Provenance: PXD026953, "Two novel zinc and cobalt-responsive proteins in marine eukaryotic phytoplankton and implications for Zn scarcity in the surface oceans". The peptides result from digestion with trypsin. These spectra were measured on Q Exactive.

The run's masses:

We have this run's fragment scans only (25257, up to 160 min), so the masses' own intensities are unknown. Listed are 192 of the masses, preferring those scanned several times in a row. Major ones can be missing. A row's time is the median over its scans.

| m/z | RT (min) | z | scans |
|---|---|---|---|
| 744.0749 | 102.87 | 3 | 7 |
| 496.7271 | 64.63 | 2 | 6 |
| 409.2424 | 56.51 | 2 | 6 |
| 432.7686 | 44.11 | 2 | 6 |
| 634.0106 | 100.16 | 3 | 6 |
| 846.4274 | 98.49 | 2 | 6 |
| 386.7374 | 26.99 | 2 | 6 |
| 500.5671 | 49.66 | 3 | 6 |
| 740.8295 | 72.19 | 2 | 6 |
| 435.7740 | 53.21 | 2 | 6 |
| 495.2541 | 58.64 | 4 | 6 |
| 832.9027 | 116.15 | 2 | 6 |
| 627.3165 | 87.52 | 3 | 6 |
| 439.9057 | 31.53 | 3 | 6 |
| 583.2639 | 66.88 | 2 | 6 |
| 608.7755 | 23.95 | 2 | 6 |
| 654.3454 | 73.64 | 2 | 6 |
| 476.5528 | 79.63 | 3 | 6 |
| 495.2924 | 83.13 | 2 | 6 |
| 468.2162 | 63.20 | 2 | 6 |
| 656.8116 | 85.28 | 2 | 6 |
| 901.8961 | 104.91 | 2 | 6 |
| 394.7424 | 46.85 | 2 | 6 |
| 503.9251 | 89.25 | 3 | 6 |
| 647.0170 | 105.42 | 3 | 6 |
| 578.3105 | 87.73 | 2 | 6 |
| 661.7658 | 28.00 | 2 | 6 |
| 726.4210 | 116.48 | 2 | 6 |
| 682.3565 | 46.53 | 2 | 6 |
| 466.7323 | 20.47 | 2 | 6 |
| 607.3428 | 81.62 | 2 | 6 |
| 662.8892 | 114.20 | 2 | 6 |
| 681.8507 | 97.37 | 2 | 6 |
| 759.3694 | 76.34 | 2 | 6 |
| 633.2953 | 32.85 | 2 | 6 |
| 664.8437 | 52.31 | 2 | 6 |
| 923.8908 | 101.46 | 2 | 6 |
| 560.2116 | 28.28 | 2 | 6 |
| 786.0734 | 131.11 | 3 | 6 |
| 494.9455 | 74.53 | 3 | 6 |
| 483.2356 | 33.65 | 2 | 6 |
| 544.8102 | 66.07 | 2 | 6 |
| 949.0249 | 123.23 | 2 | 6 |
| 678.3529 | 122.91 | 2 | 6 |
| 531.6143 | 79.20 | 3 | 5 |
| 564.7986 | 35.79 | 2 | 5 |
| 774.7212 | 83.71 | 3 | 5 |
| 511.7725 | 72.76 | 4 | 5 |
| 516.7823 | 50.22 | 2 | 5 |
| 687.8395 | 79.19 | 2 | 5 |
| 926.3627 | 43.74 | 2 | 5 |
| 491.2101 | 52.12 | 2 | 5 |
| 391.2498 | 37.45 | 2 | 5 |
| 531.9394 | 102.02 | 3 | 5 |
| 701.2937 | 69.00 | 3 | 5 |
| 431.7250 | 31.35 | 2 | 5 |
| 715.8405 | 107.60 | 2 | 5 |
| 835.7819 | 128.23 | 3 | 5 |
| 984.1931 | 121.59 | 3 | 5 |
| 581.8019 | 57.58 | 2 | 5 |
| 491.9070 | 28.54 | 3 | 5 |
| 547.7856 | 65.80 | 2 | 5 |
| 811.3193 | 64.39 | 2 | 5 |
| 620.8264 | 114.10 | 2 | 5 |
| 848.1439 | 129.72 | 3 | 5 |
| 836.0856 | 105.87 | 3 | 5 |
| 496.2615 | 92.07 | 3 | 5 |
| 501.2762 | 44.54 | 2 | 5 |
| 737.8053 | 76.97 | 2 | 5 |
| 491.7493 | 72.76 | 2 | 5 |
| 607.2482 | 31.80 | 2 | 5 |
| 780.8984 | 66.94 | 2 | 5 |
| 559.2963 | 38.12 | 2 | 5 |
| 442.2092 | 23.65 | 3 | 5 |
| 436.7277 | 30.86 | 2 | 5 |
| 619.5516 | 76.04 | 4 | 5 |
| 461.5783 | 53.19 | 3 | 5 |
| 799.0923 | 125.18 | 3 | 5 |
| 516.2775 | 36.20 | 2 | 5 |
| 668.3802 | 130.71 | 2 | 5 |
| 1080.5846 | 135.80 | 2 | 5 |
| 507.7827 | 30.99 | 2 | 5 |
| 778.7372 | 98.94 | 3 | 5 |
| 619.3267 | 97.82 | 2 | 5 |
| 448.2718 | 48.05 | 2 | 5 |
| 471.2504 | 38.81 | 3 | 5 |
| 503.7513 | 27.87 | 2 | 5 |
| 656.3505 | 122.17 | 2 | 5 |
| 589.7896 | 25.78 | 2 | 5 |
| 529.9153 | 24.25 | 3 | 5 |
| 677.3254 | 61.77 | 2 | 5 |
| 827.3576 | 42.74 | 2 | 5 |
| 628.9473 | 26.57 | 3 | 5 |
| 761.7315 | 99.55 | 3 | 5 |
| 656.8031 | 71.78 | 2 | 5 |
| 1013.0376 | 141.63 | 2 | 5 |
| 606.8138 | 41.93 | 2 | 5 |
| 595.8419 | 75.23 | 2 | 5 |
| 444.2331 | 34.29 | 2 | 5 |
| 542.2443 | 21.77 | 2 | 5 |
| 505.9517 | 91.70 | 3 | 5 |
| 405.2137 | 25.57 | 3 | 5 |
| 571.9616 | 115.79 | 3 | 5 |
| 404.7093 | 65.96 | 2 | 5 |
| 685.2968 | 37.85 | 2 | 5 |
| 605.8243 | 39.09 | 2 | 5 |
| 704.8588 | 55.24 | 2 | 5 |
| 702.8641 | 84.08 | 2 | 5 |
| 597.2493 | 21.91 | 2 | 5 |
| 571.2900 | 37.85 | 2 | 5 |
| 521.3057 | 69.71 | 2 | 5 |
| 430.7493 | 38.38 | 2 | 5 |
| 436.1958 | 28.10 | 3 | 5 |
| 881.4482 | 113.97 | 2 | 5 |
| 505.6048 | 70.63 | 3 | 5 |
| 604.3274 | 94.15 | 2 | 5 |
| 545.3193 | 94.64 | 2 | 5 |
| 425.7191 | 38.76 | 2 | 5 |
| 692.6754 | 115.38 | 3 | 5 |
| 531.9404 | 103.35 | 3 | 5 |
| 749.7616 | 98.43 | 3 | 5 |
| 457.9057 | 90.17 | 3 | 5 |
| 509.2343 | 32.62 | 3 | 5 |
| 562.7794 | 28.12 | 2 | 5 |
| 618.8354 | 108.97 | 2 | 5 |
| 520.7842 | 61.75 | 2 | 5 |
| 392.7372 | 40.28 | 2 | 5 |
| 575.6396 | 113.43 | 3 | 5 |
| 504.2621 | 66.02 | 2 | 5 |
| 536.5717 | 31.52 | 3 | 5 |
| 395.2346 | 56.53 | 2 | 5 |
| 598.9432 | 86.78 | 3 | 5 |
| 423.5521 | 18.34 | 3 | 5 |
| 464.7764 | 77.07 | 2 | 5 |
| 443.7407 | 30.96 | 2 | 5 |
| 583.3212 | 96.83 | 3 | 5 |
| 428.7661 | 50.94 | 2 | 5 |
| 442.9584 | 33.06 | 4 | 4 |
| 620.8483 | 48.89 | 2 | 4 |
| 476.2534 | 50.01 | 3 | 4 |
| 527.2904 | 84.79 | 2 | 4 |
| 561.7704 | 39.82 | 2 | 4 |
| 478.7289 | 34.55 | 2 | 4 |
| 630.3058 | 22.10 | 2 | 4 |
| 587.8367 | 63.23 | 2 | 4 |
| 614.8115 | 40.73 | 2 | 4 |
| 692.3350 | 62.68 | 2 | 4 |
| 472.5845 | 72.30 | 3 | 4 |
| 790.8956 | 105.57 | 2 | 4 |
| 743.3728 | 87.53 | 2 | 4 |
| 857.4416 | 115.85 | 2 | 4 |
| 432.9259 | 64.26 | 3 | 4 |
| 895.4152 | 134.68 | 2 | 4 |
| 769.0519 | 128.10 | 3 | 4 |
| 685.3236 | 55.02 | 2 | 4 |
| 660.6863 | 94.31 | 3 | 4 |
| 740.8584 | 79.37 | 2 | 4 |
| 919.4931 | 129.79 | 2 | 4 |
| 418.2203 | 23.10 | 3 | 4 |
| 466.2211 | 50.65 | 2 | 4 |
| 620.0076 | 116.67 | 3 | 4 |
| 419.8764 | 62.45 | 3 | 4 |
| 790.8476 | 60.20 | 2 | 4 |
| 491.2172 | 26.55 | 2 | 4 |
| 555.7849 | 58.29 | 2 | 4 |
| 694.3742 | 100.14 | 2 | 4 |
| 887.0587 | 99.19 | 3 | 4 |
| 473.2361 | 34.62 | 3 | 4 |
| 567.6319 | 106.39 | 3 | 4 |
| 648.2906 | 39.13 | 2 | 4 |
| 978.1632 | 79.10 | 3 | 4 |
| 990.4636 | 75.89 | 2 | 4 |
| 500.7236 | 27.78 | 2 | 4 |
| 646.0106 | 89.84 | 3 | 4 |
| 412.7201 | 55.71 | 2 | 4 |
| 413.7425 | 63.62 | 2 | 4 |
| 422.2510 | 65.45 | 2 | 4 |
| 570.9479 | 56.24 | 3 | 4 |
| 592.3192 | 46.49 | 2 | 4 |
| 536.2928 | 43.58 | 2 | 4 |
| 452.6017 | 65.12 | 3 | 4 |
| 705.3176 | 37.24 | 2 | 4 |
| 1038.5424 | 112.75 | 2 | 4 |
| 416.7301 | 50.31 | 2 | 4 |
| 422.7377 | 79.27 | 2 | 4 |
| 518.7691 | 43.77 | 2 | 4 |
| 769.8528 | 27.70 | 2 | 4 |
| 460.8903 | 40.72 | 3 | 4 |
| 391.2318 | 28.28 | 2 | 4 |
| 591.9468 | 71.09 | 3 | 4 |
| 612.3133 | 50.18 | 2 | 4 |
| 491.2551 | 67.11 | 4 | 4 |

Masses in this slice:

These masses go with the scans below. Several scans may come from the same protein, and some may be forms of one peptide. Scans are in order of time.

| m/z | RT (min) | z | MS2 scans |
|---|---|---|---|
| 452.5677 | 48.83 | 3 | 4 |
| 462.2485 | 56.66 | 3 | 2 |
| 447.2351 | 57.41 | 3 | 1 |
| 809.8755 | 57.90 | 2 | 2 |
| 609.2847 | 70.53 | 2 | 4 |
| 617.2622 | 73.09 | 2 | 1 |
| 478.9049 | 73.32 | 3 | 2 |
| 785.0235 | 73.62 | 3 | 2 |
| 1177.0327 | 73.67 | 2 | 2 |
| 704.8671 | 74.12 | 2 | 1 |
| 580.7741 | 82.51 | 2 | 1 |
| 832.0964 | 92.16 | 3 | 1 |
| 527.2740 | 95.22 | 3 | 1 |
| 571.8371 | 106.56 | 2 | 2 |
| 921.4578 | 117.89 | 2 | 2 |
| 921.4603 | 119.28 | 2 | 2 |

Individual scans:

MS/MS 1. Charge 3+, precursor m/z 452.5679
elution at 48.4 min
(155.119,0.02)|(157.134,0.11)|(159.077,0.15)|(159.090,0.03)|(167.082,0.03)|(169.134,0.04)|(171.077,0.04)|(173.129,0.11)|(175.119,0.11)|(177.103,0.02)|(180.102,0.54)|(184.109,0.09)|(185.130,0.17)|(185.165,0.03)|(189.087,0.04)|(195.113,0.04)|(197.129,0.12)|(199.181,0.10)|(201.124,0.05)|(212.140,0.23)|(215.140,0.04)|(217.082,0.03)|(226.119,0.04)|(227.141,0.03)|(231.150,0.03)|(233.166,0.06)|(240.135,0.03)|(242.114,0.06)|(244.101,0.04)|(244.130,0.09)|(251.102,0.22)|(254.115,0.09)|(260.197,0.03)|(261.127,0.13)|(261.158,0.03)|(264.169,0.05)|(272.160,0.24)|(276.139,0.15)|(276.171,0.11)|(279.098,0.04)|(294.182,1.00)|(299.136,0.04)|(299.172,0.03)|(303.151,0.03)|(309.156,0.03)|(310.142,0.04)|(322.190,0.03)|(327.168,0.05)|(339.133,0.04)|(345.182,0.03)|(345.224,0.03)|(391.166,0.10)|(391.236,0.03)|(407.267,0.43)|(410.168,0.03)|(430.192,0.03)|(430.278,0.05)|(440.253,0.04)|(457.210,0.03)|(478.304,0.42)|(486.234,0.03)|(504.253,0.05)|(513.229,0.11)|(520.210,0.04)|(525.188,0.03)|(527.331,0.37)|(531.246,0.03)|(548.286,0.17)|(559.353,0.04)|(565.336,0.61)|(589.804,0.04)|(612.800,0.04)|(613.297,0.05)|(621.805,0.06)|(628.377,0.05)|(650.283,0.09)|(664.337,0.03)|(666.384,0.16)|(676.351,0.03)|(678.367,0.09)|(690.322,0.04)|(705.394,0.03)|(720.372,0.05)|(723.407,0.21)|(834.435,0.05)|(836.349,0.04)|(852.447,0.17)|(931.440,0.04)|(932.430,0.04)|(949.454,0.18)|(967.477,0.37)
Likeliest peptide: IM(+15.99)KDEGTSALFK
Confidence: 99%
Interpreted peaks: int(AL-CO) = 157.13, int(GT) = 159.08, int(TS-H2O) = 171.08, int(AL) = 185.13, int(TS) = 189.09, b3²⁺ = 195.11, b2-CH4SO = 197.13, int(KD) = 244.13, b2 = 261.13, int(SAL) = 272.16, int(M(+15.99)K) = 276.14, y2-H2O = 276.17, y2 = 294.18, int(M(+15.99)KD) = 391.17, y3 = 407.27, int(KDEG) = 430.19, b4-CH4SO = 440.25, y4 = 478.30, b4-H2O = 486.23, b4 = 504.25, int(M(+15.99)KDE) = 520.21, y10²⁺ = 548.29, y5 = 565.34, y11-CH4SO²⁺ = 589.80, y11-H2O²⁺ = 612.80, y11-NH3²⁺ = 613.30, y11²⁺ = 621.81, y6 = 666.38, b6 = 690.32, y7-H2O = 705.39, y7 = 723.41, y8-H2O = 834.44, y8 = 852.45, y9 = 967.48

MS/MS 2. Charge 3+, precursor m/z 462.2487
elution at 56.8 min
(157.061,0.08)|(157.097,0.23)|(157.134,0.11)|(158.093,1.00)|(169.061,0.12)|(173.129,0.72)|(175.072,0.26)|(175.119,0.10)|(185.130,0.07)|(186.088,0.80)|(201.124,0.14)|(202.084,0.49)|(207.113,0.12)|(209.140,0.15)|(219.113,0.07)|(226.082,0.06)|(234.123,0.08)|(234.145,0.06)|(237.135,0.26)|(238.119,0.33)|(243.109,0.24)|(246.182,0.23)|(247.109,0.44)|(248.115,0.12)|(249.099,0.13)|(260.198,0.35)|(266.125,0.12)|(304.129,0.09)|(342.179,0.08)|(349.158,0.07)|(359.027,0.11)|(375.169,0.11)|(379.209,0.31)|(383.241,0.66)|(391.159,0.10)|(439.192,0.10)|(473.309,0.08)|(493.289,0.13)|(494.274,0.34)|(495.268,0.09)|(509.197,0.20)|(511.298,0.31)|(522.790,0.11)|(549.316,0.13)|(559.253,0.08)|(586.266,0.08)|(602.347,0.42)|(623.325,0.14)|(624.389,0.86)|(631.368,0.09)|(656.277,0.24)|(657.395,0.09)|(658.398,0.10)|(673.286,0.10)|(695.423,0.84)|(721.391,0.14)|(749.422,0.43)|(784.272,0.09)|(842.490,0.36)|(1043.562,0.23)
Likeliest peptide: NAGVSNFALQHVK
Confidence: 99%
Interpreted peaks: int(GV) = 157.10, int(AL-CO) = 157.13, a2 = 158.09, b2-NH3 = 169.06, int(AL) = 185.13, b2 = 186.09, int(SN) = 202.08, int(HV-CO) = 209.14, int(FA) = 219.11, b3-NH3 = 226.08, int(HV) = 237.14, b3 = 243.11, y2 = 246.18, int(QH) = 266.13, b4 = 342.18, int(LQH) = 379.21, y3 = 383.24, y4-H2O = 493.29, y4-NH3 = 494.27, y4 = 511.30, y5 = 624.39, y6 = 695.42, y7 = 842.49, y9 = 1043.56

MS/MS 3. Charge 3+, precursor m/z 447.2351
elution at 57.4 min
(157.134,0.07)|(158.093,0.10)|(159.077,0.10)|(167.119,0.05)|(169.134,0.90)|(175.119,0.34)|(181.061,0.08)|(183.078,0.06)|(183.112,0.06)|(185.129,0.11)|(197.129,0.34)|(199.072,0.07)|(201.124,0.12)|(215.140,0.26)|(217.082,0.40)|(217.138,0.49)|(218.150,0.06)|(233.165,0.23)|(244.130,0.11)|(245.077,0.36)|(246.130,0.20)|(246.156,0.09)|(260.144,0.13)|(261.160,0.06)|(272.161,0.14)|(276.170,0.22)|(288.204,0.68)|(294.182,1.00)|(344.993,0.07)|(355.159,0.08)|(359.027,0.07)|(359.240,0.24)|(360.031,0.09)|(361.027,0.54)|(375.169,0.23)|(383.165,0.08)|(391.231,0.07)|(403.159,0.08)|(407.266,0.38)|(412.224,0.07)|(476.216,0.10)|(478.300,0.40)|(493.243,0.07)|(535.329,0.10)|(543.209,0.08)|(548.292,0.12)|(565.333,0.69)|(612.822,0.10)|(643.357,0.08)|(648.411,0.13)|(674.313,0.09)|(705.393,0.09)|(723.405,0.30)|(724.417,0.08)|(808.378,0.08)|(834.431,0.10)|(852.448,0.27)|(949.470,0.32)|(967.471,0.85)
Against scan 1, this peptide measures about 16.00 Da lighter. The peaks in common include scan 1's y2, y3, y4, y5, y7, y8, y9 and y10²⁺. Shifted by that mass: that scan's b6 to 674.31.
Likeliest peptide: IMKDEGTSALFK
Confidence: 99%
Interpreted peaks: a2 = 217.14, int(SAL) = 272.16, y2-H2O = 276.17, y2 = 294.18, int(MKD) = 375.17, y3 = 407.27, y4 = 478.30, y10²⁺ = 548.29, y5 = 565.33, b6 = 674.31, y7-H2O = 705.39, y7 = 723.41, y8-H2O = 834.43, y8 = 852.45, y9-H2O = 949.47, y9 = 967.47

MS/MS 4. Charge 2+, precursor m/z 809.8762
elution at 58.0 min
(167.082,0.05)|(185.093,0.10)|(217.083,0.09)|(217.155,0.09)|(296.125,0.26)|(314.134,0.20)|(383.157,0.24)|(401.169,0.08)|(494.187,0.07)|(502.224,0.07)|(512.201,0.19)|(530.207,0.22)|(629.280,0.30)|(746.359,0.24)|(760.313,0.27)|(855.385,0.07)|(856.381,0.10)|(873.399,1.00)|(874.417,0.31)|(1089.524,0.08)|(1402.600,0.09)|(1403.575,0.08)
Likeliest peptide: GSDNKEEIPSESEVV
Confidence: 90%
Interpreted peaks: int(PS-H2O) = 167.08, int(PS) = 185.09, int(SE) = 217.08, y2 = 217.16, int(PSE-H2O) = 296.13, int(PSE) = 314.13, int(PSES) = 401.17, b5 = 502.22, int(PSESE) = 530.21, int(PSESEV) = 629.28, y7 = 746.36, b7 = 760.31, b8-H2O = 855.39, b8 = 873.40, b13 = 1402.60

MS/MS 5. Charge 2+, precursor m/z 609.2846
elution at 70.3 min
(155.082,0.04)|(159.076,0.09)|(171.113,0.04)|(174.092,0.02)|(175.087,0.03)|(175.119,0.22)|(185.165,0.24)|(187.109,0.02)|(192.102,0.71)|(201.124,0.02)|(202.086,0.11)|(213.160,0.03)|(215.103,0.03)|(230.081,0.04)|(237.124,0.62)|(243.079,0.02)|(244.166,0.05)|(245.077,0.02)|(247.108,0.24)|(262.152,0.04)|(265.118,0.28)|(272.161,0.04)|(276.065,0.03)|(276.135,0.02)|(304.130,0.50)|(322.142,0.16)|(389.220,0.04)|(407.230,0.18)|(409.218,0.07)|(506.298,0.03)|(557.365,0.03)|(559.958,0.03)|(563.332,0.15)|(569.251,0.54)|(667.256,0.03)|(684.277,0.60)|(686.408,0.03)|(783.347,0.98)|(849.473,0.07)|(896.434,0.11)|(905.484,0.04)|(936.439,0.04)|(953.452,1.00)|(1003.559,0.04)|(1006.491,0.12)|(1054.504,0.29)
Likeliest peptide: YTGIVDC(+57.02)FSR
Confidence: 99%
Interpreted peaks: int(TG) = 159.08, int(GI) = 171.11, y1 = 175.12, int(IV-CO) = 185.17, int(VD-CO) = 187.11, int(IV) = 213.16, int(VD) = 215.10, a2 = 237.12, b2-H2O = 247.11, y2 = 262.15, b2 = 265.12, int(TGI) = 272.16, int(DC(+57.02)) = 276.07, b3-H2O = 304.13, b3 = 322.14, y3 = 409.22, y4 = 569.25, y5-NH3 = 667.26, y5 = 684.28, y6 = 783.35, y7 = 896.43, y8 = 953.45, y9 = 1054.50

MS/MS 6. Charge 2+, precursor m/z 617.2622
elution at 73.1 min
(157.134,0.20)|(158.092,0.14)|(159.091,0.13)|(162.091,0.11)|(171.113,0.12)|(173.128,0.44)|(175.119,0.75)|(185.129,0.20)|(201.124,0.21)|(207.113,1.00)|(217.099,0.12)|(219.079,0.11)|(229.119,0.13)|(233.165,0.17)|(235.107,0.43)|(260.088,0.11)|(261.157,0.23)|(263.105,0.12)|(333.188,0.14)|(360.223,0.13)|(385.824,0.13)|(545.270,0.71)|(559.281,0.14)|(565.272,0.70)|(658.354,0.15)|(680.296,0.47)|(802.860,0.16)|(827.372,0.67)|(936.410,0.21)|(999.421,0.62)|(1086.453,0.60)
Likeliest peptide: FSGDFDFNER
Confidence: 99%
Interpreted peaks: y1-NH3 = 158.09, y1 = 175.12, a2 = 207.11, b2-H2O = 217.10, b2 = 235.11, int(SGD) = 260.09, y4 = 565.27, y5 = 680.30, y6 = 827.37, y8 = 999.42, y9 = 1086.45

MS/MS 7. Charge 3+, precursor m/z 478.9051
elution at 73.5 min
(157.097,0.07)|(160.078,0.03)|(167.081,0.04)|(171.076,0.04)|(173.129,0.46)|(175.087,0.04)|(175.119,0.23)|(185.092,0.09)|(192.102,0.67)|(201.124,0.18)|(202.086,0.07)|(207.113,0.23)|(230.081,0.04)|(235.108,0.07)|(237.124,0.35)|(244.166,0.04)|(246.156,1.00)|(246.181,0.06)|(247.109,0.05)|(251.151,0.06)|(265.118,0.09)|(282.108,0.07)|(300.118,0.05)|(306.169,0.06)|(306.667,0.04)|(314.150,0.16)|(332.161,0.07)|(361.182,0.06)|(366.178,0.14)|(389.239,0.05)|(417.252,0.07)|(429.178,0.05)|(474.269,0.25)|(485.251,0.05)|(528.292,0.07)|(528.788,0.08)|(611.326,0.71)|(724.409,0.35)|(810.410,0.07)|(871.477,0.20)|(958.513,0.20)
Likeliest peptide: YTDPSFIHLDAR
Confidence: 99%
Interpreted peaks: int(PS-CO) = 157.10, int(PS-H2O) = 167.08, y1 = 175.12, int(PS) = 185.09, int(SF-CO) = 207.11, int(SF) = 235.11, a2 = 237.12, y2 = 246.16, b2-H2O = 247.11, int(IH) = 251.15, b2 = 265.12, int(DPS-H2O) = 282.11, int(DPS) = 300.12, y5²⁺ = 306.17, int(PSF-H2O) = 314.15, int(PSF) = 332.16, y3 = 361.18, int(HLD) = 366.18, y4 = 474.27, int(SFIH) = 485.25, y9²⁺ = 528.29, y5 = 611.33, y6 = 724.41, y7 = 871.48, y8 = 958.51

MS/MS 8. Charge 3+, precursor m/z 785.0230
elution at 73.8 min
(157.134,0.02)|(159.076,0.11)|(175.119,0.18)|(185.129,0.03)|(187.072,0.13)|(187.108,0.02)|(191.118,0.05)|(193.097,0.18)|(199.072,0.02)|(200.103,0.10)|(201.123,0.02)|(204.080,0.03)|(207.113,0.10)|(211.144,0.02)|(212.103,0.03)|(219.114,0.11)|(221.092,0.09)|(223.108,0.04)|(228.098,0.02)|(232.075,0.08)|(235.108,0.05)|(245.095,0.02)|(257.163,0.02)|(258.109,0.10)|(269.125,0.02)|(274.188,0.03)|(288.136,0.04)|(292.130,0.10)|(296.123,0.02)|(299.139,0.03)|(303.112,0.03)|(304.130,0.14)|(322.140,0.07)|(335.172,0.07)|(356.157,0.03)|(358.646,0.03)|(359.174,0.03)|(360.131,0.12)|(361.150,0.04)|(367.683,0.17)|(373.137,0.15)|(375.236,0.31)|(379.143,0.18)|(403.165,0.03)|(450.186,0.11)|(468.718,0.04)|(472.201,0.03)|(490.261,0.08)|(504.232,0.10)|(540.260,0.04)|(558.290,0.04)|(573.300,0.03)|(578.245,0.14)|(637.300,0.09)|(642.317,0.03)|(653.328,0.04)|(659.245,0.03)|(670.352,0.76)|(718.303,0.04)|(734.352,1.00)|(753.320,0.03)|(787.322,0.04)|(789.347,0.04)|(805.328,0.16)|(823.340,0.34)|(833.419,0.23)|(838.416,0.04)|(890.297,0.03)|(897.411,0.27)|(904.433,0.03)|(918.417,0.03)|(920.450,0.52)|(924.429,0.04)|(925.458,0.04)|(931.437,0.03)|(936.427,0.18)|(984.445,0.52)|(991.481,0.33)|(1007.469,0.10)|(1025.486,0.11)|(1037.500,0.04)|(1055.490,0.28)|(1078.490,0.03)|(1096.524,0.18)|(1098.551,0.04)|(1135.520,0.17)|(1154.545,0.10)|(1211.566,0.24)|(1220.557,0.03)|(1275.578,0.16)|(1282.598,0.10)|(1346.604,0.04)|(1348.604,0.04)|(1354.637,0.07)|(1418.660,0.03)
Likeliest peptide: FAC(+57.02)AQSSAIAAGYASYPM(+15.99)DTVR
Confidence: 99%
Interpreted peaks: int(AI-CO) = 157.13, int(SA) = 159.08, y1 = 175.12, int(AI) = 185.13, a2 = 191.12, int(GY-CO) = 193.10, int(AQ) = 200.10, int(TV) = 201.12, int(AC(+57.02)-CO) = 204.08, int(YA-CO) = 207.11, b2 = 219.11, int(GY) = 221.09, int(AC(+57.02)) = 232.08, int(YA) = 235.11, int(PM(+15.99)) = 245.10, y2-NH3 = 257.16, y2 = 274.19, int(AGY) = 292.13, int(AC(+57.02)A) = 303.11, int(YAS-H2O) = 304.13, int(YAS) = 322.14, y6²⁺ = 367.68, y3 = 375.24, b3 = 379.14, b4 = 450.19, y4 = 490.26, y5-CH4SO = 573.30, b5 = 578.25, y5 = 637.30, y6-CH4SO = 670.35, y6 = 734.35, b8-H2O = 805.33, b8 = 823.34, y7-CH4SO = 833.42, y7 = 897.41, b9-H2O = 918.42, y8-CH4SO = 920.45, b9 = 936.43, y8 = 984.45, y9-CH4SO = 991.48, b10 = 1007.47, y9 = 1055.49, b11 = 1078.49, b12 = 1135.52, y10-CH4SO = 1154.55, y11-CH4SO = 1211.57, y11 = 1275.58, y12 = 1346.60

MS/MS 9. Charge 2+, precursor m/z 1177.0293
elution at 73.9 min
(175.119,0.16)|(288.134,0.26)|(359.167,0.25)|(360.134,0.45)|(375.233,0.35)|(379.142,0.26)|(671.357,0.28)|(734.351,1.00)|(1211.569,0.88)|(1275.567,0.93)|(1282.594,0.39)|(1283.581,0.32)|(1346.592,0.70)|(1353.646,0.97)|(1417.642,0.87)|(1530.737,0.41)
The same neutral mass as scan 8, at another charge and at about the same time. Shared peaks include that scan's b3, y1, y3, y6, y11 and y12.
Likeliest peptide: FAC(+57.02)AQSSAIAAGYASYPM(+15.99)DTVR
Confidence: 90%
Interpreted peaks: y1 = 175.12, int(C(+57.02)AQ) = 360.13, y3 = 375.23, b3 = 379.14, y6 = 734.35, y11-CH4SO = 1211.57, y11 = 1275.57, y12 = 1346.59, y13-CH4SO = 1353.65, y13 = 1417.64, y14 = 1530.74

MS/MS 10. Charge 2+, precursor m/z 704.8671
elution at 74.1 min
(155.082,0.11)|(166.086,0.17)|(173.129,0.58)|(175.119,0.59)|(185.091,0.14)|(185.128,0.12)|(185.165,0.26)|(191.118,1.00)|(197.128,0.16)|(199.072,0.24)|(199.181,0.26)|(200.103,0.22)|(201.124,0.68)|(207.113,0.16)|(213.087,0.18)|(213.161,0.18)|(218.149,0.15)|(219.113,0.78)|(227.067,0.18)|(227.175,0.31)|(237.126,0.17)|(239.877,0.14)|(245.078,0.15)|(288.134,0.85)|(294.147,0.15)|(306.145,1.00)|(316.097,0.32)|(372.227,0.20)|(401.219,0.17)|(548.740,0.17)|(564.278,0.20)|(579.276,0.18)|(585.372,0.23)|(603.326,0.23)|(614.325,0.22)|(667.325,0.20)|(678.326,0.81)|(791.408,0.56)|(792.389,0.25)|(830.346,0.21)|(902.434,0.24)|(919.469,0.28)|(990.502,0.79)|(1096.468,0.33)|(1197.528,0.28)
Likeliest peptide: AFSLAQLNQM(+15.99)AAK
Confidence: 99%
Interpreted peaks: int(LA) = 185.13, a2 = 191.12, int(AQ) = 200.10, y2-NH3 = 201.12, y2 = 218.15, b2 = 219.11, b3-H2O = 288.13, b3 = 306.15, y4-CH4SO = 372.23, b4-H2O = 401.22, y5 = 564.28, y6-CH4SO = 614.33, y6 = 678.33, y7 = 791.41, y8-NH3 = 902.43, y8 = 919.47, y9 = 990.50

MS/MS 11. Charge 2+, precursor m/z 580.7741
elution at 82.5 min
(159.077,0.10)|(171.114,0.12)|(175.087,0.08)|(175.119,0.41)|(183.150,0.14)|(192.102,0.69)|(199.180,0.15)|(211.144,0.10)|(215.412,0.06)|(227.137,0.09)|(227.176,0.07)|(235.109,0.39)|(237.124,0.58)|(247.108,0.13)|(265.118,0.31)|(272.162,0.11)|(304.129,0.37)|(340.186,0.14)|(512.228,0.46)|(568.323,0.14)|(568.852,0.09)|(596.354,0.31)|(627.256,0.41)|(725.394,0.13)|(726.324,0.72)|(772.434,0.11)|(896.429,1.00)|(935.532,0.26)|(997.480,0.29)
Compared with scan 5, this peptide measures about 57.02 Da lighter. Shared peaks include that scan's b2 and y1. Moved by the same mass: scan 5's y4 to 512.23, y5 to 627.26, y6 to 726.32, y8 to 896.43, y9 to 997.48.
Likeliest peptide: YTGIVDCFSR
Confidence: 99%
Interpreted peaks: int(TG) = 159.08, int(GI) = 171.11, y1 = 175.12, int(FS) = 235.11, a2 = 237.12, b2-H2O = 247.11, b2 = 265.12, int(TGI) = 272.16, b3-H2O = 304.13, y4 = 512.23, y5 = 627.26, y6 = 726.32, y8 = 896.43, y9 = 997.48

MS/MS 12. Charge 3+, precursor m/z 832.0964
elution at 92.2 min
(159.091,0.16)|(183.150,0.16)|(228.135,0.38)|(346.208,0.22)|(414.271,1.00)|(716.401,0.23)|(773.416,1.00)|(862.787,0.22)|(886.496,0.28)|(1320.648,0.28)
Likeliest peptide: IGGSGIQSYLSSVGGSSAIGGSSAPAVK
Confidence: 60%
Could also be: something unlisted - 40%
Interpreted peaks: b3 = 228.14, y4 = 414.27, y8 = 716.40, y9 = 773.42, y10 = 886.50

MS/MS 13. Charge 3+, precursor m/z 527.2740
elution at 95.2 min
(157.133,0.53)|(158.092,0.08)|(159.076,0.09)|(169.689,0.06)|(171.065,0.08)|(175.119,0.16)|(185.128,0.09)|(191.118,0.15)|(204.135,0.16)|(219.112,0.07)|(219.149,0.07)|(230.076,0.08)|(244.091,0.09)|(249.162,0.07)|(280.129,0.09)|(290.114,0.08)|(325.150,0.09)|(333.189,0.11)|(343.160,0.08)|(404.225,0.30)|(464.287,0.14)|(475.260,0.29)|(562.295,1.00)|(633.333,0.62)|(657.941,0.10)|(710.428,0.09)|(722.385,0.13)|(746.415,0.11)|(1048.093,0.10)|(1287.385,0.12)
Likeliest peptide: AIGSYLDNLASAASAR
Confidence: 99%
Interpreted peaks: a2 = 157.13, y1-NH3 = 158.09, int(AS) = 159.08, y1 = 175.12, b2 = 185.13, int(DN) = 230.08, y3 = 333.19, int(LDN) = 343.16, y4 = 404.23, y5 = 475.26, y6 = 562.30, y7 = 633.33, y8 = 746.42

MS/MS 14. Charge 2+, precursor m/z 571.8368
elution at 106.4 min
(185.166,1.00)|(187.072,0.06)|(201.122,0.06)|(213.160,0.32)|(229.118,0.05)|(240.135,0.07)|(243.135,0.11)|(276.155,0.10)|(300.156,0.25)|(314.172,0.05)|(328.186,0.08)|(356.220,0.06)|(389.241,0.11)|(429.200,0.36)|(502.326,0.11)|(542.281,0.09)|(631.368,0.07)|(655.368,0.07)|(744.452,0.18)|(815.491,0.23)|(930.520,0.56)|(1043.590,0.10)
Likeliest peptide: VLDALELLEK
Confidence: 99%
Interpreted peaks: a2 = 185.17, int(DA) = 187.07, int(LD-CO) = 201.12, b2 = 213.16, int(LD) = 229.12, int(LE) = 243.14, y2 = 276.16, int(LDA) = 300.16, int(ALE) = 314.17, b3 = 328.19, int(LEL) = 356.22, y3 = 389.24, int(DALE) = 429.20, y4 = 502.33, y5 = 631.37, y6 = 744.45, y7 = 815.49, y8 = 930.52, y9 = 1043.59

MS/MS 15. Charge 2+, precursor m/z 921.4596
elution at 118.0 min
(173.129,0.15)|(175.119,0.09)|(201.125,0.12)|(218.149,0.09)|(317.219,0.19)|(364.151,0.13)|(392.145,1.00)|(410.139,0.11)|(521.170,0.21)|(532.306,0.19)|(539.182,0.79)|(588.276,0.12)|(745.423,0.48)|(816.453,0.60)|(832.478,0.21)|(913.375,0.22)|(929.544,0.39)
Likeliest peptide: (+42.01)-SDFM(+15.99)INFLAGGVSGAVAK
Confidence: 90%
Interpreted peaks: y2-NH3 = 201.13, y2 = 218.15, y3 = 317.22, a3 = 364.15, b3 = 392.15, int(DFM(+15.99)) = 410.14, b4-H2O = 521.17, y6 = 532.31, b4 = 539.18, y9 = 745.42, y10 = 816.45, b7 = 913.38, y11 = 929.54

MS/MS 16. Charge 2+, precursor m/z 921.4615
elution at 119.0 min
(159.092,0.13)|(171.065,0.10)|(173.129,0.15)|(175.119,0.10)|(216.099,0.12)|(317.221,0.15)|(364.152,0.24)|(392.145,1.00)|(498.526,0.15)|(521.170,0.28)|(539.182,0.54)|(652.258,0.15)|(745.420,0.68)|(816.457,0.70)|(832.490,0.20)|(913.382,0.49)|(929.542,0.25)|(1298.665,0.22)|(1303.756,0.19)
Same precursor as scan 15. Shared peaks include that scan's b3, b4, b7, y3, y9, y10 and y11.
Likeliest peptide: (+42.01)-SDFM(+15.99)INFLAGGVSGAVAK
Confidence: 90%
Interpreted peaks: int(SGA) = 216.10, y3 = 317.22, a3 = 364.15, b3 = 392.15, b4-H2O = 521.17, b4 = 539.18, b5 = 652.26, y9 = 745.42, y10 = 816.46, b7 = 913.38, y11 = 929.54, y14 = 1303.76

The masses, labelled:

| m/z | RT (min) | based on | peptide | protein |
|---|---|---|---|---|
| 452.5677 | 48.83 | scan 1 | IM(+15.99)KDEGTSALFK | ANT1 |
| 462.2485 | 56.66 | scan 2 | NAGVSNFALQHVK | Aldo-keto oxidoreductase (B5YNK7) |
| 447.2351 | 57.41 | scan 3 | IMKDEGTSALFK | ANT1 |
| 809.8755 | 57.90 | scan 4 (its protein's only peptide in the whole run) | GSDNKEEIPSESEVV | Cation efflux protein transmembrane domain-containing protein (B8C1E7) (rests on one peptide) |
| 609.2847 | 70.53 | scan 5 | YTGIVDC(+57.02)FSR | ANT1 |
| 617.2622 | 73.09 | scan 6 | FSGDFDFNER | Plastid lipid-associated protein/fibrillin conserved domain-containing protein (B8BT43) |
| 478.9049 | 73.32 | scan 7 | YTDPSFIHLDAR | Aldo-keto oxidoreductase (B5YNK7) |
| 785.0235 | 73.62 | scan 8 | FAC(+57.02)AQSSAIAAGYASYPM(+15.99)DTVR | ANT1 |
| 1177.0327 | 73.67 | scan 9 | FAC(+57.02)AQSSAIAAGYASYPM(+15.99)DTVR | ANT1 |
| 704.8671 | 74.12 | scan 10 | AFSLAQLNQM(+15.99)AAK | Aldo-keto oxidoreductase (B5YNK7) |
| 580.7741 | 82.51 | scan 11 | YTGIVDCFSR | ANT1 |
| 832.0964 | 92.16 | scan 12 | IGGSGIQSYLSSVGGSSAIGGSSAPAVK (uncertain) | Diatom pyrenoid component 2 domain-containing protein (B8BRY1), if the peptide is right |
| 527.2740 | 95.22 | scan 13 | AIGSYLDNLASAASAR | Diatom pyrenoid component 2 domain-containing protein (B8BRY1) |
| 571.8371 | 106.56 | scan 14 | VLDALELLEK | Plastid lipid-associated protein/fibrillin conserved domain-containing protein (B8BT43) |
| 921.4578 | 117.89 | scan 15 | (+42.01)-SDFM(+15.99)INFLAGGVSGAVAK | ANT1 |
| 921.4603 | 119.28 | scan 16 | (+42.01)-SDFM(+15.99)INFLAGGVSGAVAK | ANT1 |

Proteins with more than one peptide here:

- Scans 1, 3, 5, 8, 9, 11, 15 and 16: 4 peptides of ADP/ATP translocase (ANT1, B8BR30, Thalassiosira pseudonana). These scans cover residues 2-19, 49-58, 213-234 and 260-271 of its 302 residues.
- Scans 2, 7 and 10: 3 peptides of Aldo-keto oxidoreductase (THAPS_28998, B5YNK7, Thalassiosira pseudonana). These scans cover residues 230-242, 295-307 and 361-372 of its 375 residues.
- Scans 6 and 14: 2 peptides of Plastid lipid-associated protein/fibrillin conserved domain-containing protein (THAPSDRAFT_1023, B8BT43, Thalassiosira pseudonana). These scans cover residues 75-84 and 162-171 of its 252 residues.